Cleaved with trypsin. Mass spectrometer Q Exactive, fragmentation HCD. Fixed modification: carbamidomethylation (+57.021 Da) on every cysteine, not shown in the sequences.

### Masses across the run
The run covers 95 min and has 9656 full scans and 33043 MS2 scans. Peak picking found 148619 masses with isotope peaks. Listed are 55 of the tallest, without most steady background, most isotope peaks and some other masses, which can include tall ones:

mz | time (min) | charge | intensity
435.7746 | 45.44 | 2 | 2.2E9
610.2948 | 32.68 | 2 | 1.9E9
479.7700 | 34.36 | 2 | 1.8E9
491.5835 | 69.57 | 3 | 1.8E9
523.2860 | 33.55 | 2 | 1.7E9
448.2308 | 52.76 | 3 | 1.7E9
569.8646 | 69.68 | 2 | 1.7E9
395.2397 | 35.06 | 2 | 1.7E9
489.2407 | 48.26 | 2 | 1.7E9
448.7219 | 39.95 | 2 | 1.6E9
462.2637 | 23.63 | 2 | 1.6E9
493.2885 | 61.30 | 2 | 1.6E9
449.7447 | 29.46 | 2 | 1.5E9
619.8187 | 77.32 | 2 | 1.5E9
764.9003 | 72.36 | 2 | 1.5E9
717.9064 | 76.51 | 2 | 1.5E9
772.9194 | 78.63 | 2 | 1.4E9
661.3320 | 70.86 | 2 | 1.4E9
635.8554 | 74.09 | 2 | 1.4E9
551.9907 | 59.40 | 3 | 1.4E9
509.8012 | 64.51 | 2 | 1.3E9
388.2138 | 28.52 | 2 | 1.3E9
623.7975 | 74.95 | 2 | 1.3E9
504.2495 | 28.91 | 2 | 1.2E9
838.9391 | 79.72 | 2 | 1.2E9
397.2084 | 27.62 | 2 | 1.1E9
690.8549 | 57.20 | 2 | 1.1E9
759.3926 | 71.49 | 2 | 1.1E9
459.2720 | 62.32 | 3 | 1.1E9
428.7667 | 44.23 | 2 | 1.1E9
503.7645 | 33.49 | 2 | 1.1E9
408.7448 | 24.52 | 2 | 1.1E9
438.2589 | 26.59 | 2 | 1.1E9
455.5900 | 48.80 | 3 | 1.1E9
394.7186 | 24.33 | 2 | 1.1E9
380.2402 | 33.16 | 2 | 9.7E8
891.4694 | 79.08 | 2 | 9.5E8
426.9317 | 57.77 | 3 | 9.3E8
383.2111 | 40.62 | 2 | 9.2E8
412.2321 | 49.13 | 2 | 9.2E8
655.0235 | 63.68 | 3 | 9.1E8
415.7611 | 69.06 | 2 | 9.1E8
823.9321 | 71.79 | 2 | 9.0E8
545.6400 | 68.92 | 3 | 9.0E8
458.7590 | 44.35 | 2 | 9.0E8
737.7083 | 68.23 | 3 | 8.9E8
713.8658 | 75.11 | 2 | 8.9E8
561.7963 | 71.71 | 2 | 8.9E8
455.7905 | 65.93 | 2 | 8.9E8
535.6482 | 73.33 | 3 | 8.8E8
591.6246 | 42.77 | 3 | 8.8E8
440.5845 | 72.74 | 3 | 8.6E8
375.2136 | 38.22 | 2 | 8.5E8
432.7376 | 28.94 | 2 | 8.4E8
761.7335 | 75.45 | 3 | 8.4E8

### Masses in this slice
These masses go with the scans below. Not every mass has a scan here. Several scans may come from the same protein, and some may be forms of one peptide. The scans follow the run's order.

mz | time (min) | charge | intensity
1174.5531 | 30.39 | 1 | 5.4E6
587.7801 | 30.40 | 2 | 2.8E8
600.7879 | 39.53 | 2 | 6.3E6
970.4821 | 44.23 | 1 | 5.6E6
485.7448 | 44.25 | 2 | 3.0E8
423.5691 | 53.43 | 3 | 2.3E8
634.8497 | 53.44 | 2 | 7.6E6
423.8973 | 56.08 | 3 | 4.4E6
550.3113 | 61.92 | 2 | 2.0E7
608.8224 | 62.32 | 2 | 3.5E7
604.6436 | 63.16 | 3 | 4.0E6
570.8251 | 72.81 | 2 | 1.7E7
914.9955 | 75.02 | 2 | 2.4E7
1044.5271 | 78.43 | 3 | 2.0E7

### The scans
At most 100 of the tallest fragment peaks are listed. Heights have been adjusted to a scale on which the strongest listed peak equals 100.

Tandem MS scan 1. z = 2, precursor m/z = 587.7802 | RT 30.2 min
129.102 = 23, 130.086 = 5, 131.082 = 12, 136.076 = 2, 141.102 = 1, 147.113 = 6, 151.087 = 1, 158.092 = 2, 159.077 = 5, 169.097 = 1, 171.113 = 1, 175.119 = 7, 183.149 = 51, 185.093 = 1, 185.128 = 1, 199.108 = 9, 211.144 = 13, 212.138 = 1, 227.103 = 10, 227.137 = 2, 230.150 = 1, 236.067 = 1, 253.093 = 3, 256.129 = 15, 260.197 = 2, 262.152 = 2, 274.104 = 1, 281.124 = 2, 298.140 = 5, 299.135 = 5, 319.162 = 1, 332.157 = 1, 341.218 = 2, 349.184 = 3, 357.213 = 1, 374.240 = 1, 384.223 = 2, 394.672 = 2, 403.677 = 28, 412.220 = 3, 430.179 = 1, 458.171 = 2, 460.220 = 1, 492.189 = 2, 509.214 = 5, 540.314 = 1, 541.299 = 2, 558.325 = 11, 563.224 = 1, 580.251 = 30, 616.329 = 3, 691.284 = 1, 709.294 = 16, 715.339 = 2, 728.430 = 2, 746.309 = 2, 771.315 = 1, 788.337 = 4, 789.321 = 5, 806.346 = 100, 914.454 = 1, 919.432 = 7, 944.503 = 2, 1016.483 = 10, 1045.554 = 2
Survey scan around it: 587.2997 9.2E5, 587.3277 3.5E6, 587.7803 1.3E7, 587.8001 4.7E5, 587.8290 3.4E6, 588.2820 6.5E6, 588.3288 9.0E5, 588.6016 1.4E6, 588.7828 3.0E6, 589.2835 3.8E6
Peak annotations:
- 175.119: y1 +R
- 262.152: y2 +S
- 349.184: y3 +S
- 509.214: y4 +C
- 580.251: y5 +A
- 709.294: y6 +E
- 806.346: y7 +P
- 403.677: y7++
- 919.432: y8 +L
- 460.220: y8++
- 1016.483: y9 +P
- 159.077: b2 +SA
- 256.129: b3 +P
- 158.092: y1-NH3
- 332.157: y3-NH3
- 492.189: y4-NH3
- 563.224: y5-NH3
- 691.284: y6-H2O
- 788.337: y7-H2O
- 789.321: y7-NH3
- 394.672: y7-H2O++
- 131.082: a2
- 141.102: AP-CO internal
- 169.097: AP internal
- 183.149: PL-CO internal
- 199.108: PE-CO internal
- 211.144: PL internal
- 227.103: PE internal
- 298.140: PEA internal
- 458.171: PEAC internal
Peptide: SAPLPEACSSR - 0.99

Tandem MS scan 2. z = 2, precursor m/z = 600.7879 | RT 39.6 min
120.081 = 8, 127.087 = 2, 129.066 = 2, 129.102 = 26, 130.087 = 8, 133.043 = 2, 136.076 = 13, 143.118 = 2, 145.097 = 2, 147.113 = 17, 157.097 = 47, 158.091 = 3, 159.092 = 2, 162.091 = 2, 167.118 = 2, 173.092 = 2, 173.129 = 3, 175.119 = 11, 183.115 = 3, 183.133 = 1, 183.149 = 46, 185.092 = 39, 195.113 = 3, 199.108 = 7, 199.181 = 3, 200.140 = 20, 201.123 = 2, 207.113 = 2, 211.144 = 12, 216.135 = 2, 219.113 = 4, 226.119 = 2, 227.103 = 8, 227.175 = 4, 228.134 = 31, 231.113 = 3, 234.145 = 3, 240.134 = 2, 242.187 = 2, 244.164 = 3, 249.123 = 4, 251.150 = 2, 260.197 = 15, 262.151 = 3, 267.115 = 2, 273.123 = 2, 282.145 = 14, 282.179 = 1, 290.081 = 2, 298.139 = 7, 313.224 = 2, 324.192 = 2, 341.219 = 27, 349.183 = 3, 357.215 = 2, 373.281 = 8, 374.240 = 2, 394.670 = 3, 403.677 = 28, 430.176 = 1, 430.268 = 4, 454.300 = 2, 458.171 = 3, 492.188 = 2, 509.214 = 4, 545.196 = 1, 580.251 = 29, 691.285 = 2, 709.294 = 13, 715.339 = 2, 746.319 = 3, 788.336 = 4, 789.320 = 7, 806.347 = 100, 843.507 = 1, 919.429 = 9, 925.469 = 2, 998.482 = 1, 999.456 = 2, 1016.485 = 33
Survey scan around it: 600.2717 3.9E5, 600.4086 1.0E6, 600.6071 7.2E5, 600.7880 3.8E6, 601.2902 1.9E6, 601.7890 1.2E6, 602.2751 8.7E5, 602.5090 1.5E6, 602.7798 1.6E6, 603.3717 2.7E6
Compared with scan 1, the neutral mass is about 26.02 Da heavier. The peaks in common include that scan's y3, y4, y5, y6, y7, y7++, y8 and y9. Shifted by that mass: scan 1's b2 to 185.092, b3 to 282.145.
Peak annotations:
- 175.119: y1 +R
- 262.151: y2 +S
- 349.183: y3 +S
- 509.214: y4 +C
- 580.251: y5 +A
- 709.294: y6 +E
- 806.347: y7 +P
- 403.677: y7++
- 919.429: y8 +L
- 1016.485: y9 +P
- 185.092: b2 +[+26.0157]-SA
- 282.145: b3 +P
- 158.091: y1-NH3
- 492.188: y4-NH3
- 691.285: y6-H2O
- 788.336: y7-H2O
- 789.320: y7-NH3
- 394.670: y7-H2O++
- 998.482: y9-H2O
- 999.456: y9-NH3
- 157.097: a2
- 183.149: PL-CO internal
- 199.108: PE-CO internal
- 211.144: PL internal
- 227.103: PE internal
- 298.139: PEA internal
- 458.171: PEAC internal
- 133.043: imm(C(cam))
Peptide: [+26.0157]-SAPLPEACSSR - 0.85

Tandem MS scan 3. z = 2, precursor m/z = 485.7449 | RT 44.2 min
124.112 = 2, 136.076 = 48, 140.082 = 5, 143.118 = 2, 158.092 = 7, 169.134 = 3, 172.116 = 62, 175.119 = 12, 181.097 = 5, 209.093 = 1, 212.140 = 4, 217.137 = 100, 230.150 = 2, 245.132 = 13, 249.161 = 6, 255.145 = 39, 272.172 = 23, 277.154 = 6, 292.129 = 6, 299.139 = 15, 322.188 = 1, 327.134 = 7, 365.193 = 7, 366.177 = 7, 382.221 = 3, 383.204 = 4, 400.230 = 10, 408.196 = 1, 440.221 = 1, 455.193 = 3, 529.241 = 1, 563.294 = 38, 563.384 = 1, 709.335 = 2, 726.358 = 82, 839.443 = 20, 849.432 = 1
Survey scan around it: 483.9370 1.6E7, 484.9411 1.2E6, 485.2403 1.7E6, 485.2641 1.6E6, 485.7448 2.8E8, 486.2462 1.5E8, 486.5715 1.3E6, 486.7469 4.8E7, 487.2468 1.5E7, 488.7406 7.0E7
Peak annotations:
- 175.119: y1 +R
- 272.172: y2 +P
- 400.230: y3 +Q
- 563.294: y4 +Y
- 726.358: y5 +Y
- 839.443: y6 +L
- 245.132: b2 +ML
- 408.196: b3 +Y
- 158.092: y1-NH3
- 255.145: y2-NH3
- 382.221: y3-H2O
- 383.204: y3-NH3
- 709.335: y5-NH3
- 217.137: a2
- 249.161: LY-CO internal
- 277.154: LY internal
- 292.129: YQ internal
- 299.139: YY-CO internal
- 327.134: YY internal
- 440.221: LYY internal
- 455.193: YYQ internal
- 136.076: imm(Y)
Peptide: MLYYQPR - 0.99

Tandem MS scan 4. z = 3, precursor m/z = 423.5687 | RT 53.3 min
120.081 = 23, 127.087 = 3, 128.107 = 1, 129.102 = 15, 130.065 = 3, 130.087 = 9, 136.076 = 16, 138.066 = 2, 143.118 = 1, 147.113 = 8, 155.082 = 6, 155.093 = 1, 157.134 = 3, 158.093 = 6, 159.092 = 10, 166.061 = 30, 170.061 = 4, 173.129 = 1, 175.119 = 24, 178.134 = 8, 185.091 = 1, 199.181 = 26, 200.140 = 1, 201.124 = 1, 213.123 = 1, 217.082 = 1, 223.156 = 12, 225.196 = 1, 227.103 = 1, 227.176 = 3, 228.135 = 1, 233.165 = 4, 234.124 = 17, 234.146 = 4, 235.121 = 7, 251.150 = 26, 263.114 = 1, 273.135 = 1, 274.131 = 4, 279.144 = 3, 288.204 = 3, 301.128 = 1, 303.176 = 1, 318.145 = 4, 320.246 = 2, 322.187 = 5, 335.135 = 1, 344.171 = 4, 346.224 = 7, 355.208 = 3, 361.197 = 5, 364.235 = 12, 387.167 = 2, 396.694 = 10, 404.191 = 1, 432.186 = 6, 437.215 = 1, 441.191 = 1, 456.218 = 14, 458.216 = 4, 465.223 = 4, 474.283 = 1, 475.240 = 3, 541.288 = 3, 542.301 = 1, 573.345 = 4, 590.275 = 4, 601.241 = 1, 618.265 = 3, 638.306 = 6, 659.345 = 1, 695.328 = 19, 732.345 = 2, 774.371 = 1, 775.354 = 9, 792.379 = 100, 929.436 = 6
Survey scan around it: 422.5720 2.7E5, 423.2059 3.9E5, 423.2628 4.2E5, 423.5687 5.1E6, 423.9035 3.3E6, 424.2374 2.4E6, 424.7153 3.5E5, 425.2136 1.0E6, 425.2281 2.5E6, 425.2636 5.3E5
Peak annotations:
- 175.119: y1 +R
- 361.197: y2 +W
- 475.240: y3 +N
- 638.306: y4 +Y
- 695.328: y5 +G
- 792.379: y6 +P
- 396.694: y6++
- 929.436: y7 +H
- 465.223: y7++
- 227.176: b2 +II
- 158.093: y1-NH3
- 344.171: y2-NH3
- 458.216: y3-NH3
- 775.354: y6-NH3
- 199.181: a2
- 127.087: PG-CO internal
- 155.082: PG internal
- 223.156: IH-CO internal
- 235.121: HP internal
- 251.150: IH internal
- 273.135: NW-CO internal
- 301.128: NW internal
- 318.145: PGY internal
- 335.135: GYN internal
- 364.235: IIH internal
- 432.186: PGYN internal
- 618.265: PGYNW internal
- 136.076: imm(Y)
- 159.092: imm(W)
Peptide: IIIHPGYNWR - 0.99

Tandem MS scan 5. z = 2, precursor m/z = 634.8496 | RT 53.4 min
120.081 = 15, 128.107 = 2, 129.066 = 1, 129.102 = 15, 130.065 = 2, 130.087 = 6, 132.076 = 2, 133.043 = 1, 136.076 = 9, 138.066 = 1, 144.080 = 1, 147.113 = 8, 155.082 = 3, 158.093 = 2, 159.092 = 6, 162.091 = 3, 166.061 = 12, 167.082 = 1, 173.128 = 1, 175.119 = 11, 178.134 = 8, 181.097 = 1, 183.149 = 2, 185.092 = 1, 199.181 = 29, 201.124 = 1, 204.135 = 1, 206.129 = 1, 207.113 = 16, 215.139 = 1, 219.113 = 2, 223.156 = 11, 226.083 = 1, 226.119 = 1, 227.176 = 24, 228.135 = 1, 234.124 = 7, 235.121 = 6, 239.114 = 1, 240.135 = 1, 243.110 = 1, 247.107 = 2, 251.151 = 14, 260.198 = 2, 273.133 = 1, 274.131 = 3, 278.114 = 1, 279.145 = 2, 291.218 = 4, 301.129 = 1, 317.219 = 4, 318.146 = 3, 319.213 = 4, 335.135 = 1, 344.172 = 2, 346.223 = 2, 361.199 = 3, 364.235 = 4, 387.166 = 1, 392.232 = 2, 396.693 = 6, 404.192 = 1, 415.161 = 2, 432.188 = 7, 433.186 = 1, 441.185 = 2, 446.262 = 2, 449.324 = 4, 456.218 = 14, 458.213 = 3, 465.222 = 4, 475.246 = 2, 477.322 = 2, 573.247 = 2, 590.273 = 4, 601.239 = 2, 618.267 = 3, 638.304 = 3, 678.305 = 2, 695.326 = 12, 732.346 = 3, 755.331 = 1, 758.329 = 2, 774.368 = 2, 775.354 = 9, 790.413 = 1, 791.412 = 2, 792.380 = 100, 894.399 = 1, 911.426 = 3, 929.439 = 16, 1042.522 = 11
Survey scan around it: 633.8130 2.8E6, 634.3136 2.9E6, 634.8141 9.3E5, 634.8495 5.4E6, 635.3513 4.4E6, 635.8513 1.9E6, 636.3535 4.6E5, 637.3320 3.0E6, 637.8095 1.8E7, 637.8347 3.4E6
The same neutral mass as scan 4, in a different charge state and at about the same time. The peaks in common include that scan's y2, y3, y4, y5, y6, y6++, y7 and y7++.
Peak annotations:
- 175.119: y1 +R
- 361.199: y2 +W
- 475.246: y3 +N
- 638.304: y4 +Y
- 695.326: y5 +G
- 792.380: y6 +P
- 396.693: y6++
- 929.439: y7 +H
- 465.222: y7++
- 1042.522: y8 +I
- 227.176: b2 +II
- 477.322: b4 +IH
- 158.093: y1-NH3
- 344.172: y2-NH3
- 458.213: y3-NH3
- 678.305: y5-NH3
- 775.354: y6-NH3
- 199.181: a2
- 449.324: a4
- 155.082: PG internal
- 223.156: IH-CO internal
- 235.121: HP internal
- 251.151: IH internal
- 273.133: NW-CO internal
- 278.114: YN internal
- 301.129: NW internal
- 318.146: PGY internal
- 335.135: GYN internal
- 364.235: IIH internal
- 432.188: PGYN internal
- 618.267: PGYNW internal
- 136.076: imm(Y)
- 159.092: imm(W)
Peptide: IIIHPGYNWR - 0.99

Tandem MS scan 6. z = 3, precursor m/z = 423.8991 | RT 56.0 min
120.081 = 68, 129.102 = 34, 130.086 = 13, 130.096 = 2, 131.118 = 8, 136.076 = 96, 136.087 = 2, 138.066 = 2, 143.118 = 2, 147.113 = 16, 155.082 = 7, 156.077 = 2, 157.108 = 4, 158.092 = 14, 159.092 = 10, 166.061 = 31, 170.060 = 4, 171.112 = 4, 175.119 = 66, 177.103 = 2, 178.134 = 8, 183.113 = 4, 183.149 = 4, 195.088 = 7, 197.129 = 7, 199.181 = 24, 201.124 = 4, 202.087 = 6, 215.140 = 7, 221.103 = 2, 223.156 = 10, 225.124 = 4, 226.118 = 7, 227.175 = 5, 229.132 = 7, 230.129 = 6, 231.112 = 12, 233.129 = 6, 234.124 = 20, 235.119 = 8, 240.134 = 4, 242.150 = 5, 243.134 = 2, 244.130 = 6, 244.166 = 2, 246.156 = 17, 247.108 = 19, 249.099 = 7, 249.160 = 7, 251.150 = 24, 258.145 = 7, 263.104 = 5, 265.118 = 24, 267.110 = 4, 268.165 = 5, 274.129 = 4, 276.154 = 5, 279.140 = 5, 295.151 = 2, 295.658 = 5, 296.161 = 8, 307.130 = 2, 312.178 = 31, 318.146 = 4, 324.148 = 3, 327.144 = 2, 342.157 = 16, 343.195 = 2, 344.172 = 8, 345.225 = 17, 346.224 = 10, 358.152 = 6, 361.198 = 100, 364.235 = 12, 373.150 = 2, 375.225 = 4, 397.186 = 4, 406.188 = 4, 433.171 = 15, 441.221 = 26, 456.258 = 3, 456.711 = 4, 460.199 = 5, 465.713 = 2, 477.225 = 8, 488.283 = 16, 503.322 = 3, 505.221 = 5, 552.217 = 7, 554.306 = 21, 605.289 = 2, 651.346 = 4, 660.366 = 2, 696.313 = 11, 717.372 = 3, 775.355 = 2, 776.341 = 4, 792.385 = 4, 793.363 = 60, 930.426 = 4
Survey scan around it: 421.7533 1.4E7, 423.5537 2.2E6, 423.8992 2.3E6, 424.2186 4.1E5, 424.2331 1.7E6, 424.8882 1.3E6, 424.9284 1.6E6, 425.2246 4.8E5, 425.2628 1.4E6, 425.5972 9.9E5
Relative to scan 5, the neutral mass is about 0.99 Da heavier. Recurring here: scan 5's b2, y1 and y2. Shifted by that mass, divided by the ion's charge: scan 5's y5 to 696.313, y6 to 793.363, y6++ to 397.186, y7 to 930.426, y7++ to 465.713.
Peak annotations:
- 175.119: y1 +R
- 361.198: y2 +W
- 696.313: y5 +GYN[+0.9840]
- 793.363: y6 +P
- 397.186: y6++
- 930.426: y7 +H
- 465.713: y7++
- 227.175: b2 +II
- 157.108: y1-H2O
- 158.092: y1-NH3
- 344.172: y2-NH3
- 776.341: y6-NH3
- 199.181: a2
- 318.146: PGY internal
- 364.235: IIH internal
- 433.171: PGYN[+0.9840] internal
- 136.076: imm(Y)
- 159.092: imm(W)
Peptide: IIIHPGYN[+0.9840]WR - 0.90

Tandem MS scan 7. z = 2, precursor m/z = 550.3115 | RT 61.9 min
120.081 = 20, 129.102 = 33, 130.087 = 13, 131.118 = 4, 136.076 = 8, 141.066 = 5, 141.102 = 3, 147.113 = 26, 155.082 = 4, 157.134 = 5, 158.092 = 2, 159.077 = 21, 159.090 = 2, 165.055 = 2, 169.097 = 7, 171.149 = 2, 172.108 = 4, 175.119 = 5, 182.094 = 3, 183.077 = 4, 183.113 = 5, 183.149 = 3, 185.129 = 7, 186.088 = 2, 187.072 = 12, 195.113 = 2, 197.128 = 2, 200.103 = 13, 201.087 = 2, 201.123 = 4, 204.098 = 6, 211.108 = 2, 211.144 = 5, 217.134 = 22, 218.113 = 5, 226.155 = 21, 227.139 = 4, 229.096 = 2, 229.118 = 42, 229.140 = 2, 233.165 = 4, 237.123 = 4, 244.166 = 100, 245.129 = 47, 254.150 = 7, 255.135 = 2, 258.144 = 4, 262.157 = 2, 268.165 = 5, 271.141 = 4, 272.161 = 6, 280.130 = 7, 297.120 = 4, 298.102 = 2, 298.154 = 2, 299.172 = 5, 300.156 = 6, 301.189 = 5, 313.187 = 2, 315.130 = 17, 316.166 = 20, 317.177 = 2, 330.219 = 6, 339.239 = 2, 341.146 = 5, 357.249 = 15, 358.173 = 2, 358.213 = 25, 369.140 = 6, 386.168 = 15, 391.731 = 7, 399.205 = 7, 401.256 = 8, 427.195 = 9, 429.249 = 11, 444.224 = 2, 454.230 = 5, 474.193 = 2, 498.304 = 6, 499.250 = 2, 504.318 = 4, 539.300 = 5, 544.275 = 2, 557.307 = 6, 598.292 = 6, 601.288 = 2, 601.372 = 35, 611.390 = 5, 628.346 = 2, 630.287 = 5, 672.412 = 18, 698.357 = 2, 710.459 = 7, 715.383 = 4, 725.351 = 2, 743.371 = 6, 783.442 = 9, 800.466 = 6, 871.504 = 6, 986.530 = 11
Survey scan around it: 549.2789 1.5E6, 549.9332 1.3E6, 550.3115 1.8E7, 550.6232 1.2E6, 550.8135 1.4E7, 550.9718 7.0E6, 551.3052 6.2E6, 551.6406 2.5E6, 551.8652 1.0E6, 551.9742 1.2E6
Peak annotations:
- 147.113: y1 +K
- 244.166: y2 +P
- 357.249: y3 +L
- 504.318: y4 +F
- 601.372: y5 +P
- 301.189: y5++
- 672.412: y6 +A
- 800.466: y7 +Q
- 871.504: y8 +A
- 986.530: y9 +N[+0.9840]
- 229.118: b2 +LN[+0.9840]
- 300.156: b3 +A
- 499.250: b5 +QA
- 743.371: b7 +PF
- 129.102: y1-H2O
- 130.087: y1-NH3
- 226.155: y2-H2O
- 227.139: y2-NH3
- 339.239: y3-H2O
- 783.442: y7-NH3
- 211.108: b2-H2O
- 201.123: a2
- 272.161: a3
- 271.141: AQA internal
- 315.130: N[+0.9840]AQ internal
- 316.166: APF internal
- 358.213: PFL internal
- 386.168: N[+0.9840]AQA internal
- 429.249: APFL internal
- 444.224: QAPF internal
- 120.081: imm(F)
Peptide: LN[+0.9840]AQAPFLPK - 0.99

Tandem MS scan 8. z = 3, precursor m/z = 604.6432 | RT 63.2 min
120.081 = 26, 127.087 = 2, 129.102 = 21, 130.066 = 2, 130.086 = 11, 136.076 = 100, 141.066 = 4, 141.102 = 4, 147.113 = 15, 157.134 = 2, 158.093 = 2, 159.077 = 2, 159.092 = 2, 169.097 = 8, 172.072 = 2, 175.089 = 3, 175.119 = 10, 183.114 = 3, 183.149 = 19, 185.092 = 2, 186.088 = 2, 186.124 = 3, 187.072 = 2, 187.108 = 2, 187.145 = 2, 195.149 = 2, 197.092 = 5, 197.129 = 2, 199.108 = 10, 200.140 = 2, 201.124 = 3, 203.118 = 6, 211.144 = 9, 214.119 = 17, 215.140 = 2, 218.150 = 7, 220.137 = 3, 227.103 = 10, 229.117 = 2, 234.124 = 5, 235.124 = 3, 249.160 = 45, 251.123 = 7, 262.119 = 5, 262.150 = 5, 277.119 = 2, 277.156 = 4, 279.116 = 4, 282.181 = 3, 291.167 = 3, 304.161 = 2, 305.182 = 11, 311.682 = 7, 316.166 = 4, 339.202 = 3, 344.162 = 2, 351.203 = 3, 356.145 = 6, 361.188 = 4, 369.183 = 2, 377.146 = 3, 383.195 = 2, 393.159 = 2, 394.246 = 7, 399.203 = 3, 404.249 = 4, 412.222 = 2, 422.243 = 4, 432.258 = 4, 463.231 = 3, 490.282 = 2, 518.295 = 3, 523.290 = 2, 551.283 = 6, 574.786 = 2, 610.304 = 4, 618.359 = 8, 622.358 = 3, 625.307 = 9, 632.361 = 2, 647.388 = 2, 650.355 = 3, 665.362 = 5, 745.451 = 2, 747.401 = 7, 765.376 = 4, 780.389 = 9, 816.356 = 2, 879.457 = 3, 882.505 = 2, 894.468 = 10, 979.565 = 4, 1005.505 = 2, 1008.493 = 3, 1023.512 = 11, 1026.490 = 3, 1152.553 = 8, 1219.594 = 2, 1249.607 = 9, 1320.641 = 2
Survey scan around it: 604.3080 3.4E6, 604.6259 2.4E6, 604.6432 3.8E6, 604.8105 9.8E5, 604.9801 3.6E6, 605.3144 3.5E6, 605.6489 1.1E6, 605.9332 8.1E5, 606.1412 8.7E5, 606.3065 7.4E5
Peak annotations:
- 175.119: y1 +R
- 262.150: y2 +S
- 551.283: y11++
- 369.183: b4
- 1026.490: b11
- 158.093: y1-NH3
- 1008.493: b11-H2O
Peptide: AAEPALGTDSLAVEPAGSR - 0.25

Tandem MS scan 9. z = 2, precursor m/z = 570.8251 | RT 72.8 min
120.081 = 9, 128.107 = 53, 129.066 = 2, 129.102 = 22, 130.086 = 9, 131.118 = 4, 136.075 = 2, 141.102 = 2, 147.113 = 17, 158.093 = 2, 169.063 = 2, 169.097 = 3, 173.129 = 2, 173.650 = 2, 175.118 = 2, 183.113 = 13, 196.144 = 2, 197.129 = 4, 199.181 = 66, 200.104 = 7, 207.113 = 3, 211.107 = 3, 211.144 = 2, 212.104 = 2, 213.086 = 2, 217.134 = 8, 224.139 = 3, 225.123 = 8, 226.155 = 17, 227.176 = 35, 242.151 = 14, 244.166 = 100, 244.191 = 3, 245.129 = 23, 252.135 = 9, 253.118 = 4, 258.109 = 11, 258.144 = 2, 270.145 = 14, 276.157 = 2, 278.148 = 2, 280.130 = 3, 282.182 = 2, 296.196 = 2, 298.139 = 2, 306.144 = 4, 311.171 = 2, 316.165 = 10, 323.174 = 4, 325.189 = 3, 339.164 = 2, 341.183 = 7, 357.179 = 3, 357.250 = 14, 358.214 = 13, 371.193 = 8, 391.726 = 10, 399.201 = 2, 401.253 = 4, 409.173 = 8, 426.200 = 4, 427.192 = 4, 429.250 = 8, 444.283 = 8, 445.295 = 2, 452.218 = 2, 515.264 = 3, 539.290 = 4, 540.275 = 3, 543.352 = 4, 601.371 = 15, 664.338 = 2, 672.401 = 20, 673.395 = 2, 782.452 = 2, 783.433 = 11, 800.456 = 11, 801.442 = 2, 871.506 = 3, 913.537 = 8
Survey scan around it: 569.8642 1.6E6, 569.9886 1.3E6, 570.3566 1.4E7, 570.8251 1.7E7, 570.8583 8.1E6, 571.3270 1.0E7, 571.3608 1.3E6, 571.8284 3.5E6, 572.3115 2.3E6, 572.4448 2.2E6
Relative to scan 7, this peptide measures about 41.03 Da heavier. Recurring here: that scan's y1, y2, y3, y5, y6 and y8. Moved by the same mass: scan 7's b2 to 270.145, b3 to 341.183, b5 to 540.275.
Peak annotations:
- 147.113: y1 +K
- 244.166: y2 +P
- 357.250: y3 +L
- 601.371: y5 +PF
- 672.401: y6 +A
- 871.506: y8 +AQ
- 270.145: b2 +[+42.0106]-LN
- 341.183: b3 +A
- 540.275: b5 +QA
- 129.102: y1-H2O
- 130.086: y1-NH3
- 226.155: y2-H2O
- 783.433: y7-NH3
- 252.135: b2-H2O
- 253.118: b2-NH3
- 323.174: b3-H2O
- 452.218: b4-NH3
- 128.107: a1
- 242.151: a2
- 141.102: AP-CO internal
- 169.097: AP internal
- 200.104: AQ internal
- 211.144: LP internal
- 217.134: PF-CO internal
- 245.129: PF internal
- 316.165: APF internal
- 358.214: PFL internal
- 429.250: APFL internal
- 120.081: imm(F)
Peptide: [+42.0106]-LNAQAPFLPK - 0.85

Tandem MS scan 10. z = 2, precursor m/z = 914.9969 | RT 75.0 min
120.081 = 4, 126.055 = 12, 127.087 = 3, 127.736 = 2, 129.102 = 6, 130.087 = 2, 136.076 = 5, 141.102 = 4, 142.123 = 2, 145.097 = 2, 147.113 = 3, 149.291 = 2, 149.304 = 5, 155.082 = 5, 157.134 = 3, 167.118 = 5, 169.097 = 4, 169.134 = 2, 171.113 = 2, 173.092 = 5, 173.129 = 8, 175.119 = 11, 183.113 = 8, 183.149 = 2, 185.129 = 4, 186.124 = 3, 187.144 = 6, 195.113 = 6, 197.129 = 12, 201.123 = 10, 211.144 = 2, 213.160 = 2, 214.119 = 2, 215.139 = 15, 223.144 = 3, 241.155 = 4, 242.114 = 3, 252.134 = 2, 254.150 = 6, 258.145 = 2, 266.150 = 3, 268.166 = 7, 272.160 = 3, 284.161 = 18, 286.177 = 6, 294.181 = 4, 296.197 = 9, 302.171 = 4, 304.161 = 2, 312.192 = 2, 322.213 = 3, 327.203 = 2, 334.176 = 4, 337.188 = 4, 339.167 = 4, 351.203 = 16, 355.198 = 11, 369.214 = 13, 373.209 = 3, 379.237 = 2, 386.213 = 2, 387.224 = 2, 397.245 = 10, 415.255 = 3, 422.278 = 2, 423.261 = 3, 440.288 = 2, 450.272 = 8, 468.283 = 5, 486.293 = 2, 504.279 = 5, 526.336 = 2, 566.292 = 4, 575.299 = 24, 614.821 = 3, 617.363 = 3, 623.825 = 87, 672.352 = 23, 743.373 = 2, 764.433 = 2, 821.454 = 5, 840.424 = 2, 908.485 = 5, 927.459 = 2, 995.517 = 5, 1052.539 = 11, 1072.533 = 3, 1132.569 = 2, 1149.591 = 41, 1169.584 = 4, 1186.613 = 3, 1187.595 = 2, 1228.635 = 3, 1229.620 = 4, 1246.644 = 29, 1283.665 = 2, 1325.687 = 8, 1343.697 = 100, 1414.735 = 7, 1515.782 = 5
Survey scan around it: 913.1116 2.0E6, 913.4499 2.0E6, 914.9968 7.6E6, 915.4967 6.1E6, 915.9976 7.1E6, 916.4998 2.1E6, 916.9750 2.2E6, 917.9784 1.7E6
Peak annotations:
- 175.119: y1 +R
- 304.161: y2 +E
- 504.279: y4 +SI
- 617.363: y5 +L
- 764.433: y6 +F
- 821.454: y7 +G
- 908.485: y8 +S
- 995.517: y9 +S
- 1052.539: y10 +G
- 1149.591: y11 +P
- 575.299: y11++
- 1246.644: y12 +P
- 623.825: y12++
- 1343.697: y13 +P
- 672.352: y13++
- 1414.735: y14 +A
- 1515.782: y15 +T
- 215.139: b2 +LT
- 415.255: b4 +VT
- 486.293: b5 +A
- 1132.569: y11-NH3
- 566.292: y11-H2O++
- 1228.635: y12-H2O
- 1229.620: y12-NH3
- 614.821: y12-H2O++
- 197.129: b2-H2O
- 296.197: b3-H2O
- 397.245: b4-H2O
- 468.283: b5-H2O
- 187.144: a2
- 127.087: PG-CO internal
- 141.102: AP-CO internal
- 145.097: TA-CO internal
- 155.082: PG internal
- 167.118: PP-CO internal
- 169.097: AP internal
- 173.092: TA internal
- 173.129: TV-CO internal
- 183.113: TV-H2O internal
- 195.113: PP internal
- 201.123: TV internal
- 242.114: PGS internal
- 252.134: PPG internal
- 254.150: VTA-H2O internal
- 266.150: APP internal
- 272.160: VTA internal
- 284.161: TVT-H2O internal
- 302.171: TVT internal
- 339.167: PPGS internal
- 369.214: VTAP internal
- 373.209: TVTA internal
- 120.081: imm(F)
Peptide: LTVTAPPPGSSGFLSIER - 0.99

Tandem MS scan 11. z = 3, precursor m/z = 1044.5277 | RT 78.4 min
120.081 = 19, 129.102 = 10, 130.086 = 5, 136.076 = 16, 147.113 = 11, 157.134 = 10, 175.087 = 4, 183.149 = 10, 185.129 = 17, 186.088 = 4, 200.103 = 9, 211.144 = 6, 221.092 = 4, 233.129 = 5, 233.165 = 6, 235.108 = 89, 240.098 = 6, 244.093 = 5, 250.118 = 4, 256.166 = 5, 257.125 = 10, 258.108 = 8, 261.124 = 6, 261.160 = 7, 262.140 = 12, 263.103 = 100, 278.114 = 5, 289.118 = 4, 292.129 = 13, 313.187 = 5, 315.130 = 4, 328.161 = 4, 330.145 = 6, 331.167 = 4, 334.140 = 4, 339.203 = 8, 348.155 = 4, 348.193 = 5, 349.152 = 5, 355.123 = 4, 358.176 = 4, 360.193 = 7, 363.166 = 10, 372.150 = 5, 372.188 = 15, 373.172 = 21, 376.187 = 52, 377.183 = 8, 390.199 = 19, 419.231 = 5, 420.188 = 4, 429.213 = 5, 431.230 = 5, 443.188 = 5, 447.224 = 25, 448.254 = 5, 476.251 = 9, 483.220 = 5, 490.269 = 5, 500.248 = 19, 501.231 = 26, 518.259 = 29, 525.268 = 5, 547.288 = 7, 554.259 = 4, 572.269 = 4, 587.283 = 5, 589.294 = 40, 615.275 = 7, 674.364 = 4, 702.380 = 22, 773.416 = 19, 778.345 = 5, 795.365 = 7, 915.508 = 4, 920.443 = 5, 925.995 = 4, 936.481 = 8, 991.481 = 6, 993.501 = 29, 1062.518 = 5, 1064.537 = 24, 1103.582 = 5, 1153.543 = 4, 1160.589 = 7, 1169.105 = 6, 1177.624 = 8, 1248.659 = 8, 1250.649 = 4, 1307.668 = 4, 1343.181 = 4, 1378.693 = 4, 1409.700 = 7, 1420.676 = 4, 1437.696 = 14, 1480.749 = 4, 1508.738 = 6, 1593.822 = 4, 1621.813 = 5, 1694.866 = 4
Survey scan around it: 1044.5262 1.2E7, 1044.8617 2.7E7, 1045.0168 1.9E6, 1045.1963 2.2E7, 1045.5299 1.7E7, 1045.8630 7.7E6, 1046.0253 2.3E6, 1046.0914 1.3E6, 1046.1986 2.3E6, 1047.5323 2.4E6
Peak annotations:
- 147.113: y1 +K
- 262.140: y2 +D
- 390.199: y3 +Q
- 589.294: y5 +AQ
- 702.380: y6 +L
- 773.416: y7 +A
- 936.481: y8 +Y
- 993.501: y9 +G
- 1064.537: y10 +A
- 1177.624: y11 +I
- 1248.659: y12 +A
- 674.364: y13++ +V
- 1694.866: y16 +PYS
- 925.995: y17++ +R
- 1103.582: y20++ +NLQ
- 1169.105: y21++ +M
- 1250.649: y22++ +Y
- 1343.181: y24++ +AN
- 1378.693: y25++ +A
- 263.103: b2 +DF
- 376.187: b3 +L
- 447.224: b4 +A
- 518.259: b5 +A
- 795.365: b7 +NY
- 1153.543: b10 +MNL
- 1437.696: b12 +QR
- 1307.668: b24++
- 129.102: y1-H2O
- 130.086: y1-NH3
- 372.188: y3-H2O
- 373.172: y3-NH3
- 501.231: y4-NH3
- 572.269: y5-NH3
- 1160.589: y11-NH3
- 358.176: b3-H2O
- 429.213: b4-H2O
- 500.248: b5-H2O
- 615.275: b6-NH3
- 778.345: b7-NH3
- 1420.676: b12-NH3
- 235.108: a2
- 348.193: a3
- 419.231: a4
- 490.269: a5
- 1409.700: a12
- 157.134: LA-CO internal
- 185.129: LA internal
- 186.088: AN internal
- 200.103: AQ internal
- 221.092: GY internal
- 233.129: PY-CO internal
- 233.165: FL-CO internal
- 244.093: QD internal
- 250.118: NY-CO internal
- 256.166: LAA internal
- 257.125: QQ internal
- 261.124: PY internal
- 261.160: FL internal
- 278.114: NY internal
- 292.129: AGY internal
- 313.187: LAQ internal
- 328.161: AQQ internal
- 330.145: PYS-H2O internal
- 348.155: PYS internal
- 349.152: ANY internal
- 363.166: AGYA internal
- 372.150: QQD internal
- 420.188: AANY internal
- 443.188: AQQD internal
- 120.081: imm(F)
- 136.076: imm(Y)
Peptide: DFLAANYMNLQRPYSVAIAGYALAQQDK - 0.99

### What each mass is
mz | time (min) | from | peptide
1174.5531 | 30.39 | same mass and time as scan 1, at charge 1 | SAPLPEACSSR
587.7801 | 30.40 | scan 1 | SAPLPEACSSR
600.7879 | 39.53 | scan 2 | [+26.0157]-SAPLPEACSSR
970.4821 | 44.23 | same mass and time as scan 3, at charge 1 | MLYYQPR
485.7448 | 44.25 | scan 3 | MLYYQPR
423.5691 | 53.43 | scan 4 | IIIHPGYNWR
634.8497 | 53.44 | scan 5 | IIIHPGYNWR
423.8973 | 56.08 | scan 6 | IIIHPGYN[+0.9840]WR
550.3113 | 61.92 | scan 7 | LN[+0.9840]AQAPFLPK
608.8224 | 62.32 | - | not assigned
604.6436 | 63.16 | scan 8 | AAEPALGTDSLAVEPAGSR (only a guess)
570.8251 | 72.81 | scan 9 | [+42.0106]-LNAQAPFLPK
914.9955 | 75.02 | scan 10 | LTVTAPPPGSSGFLSIER
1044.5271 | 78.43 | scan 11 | DFLAANYMNLQRPYSVAIAGYALAQQDK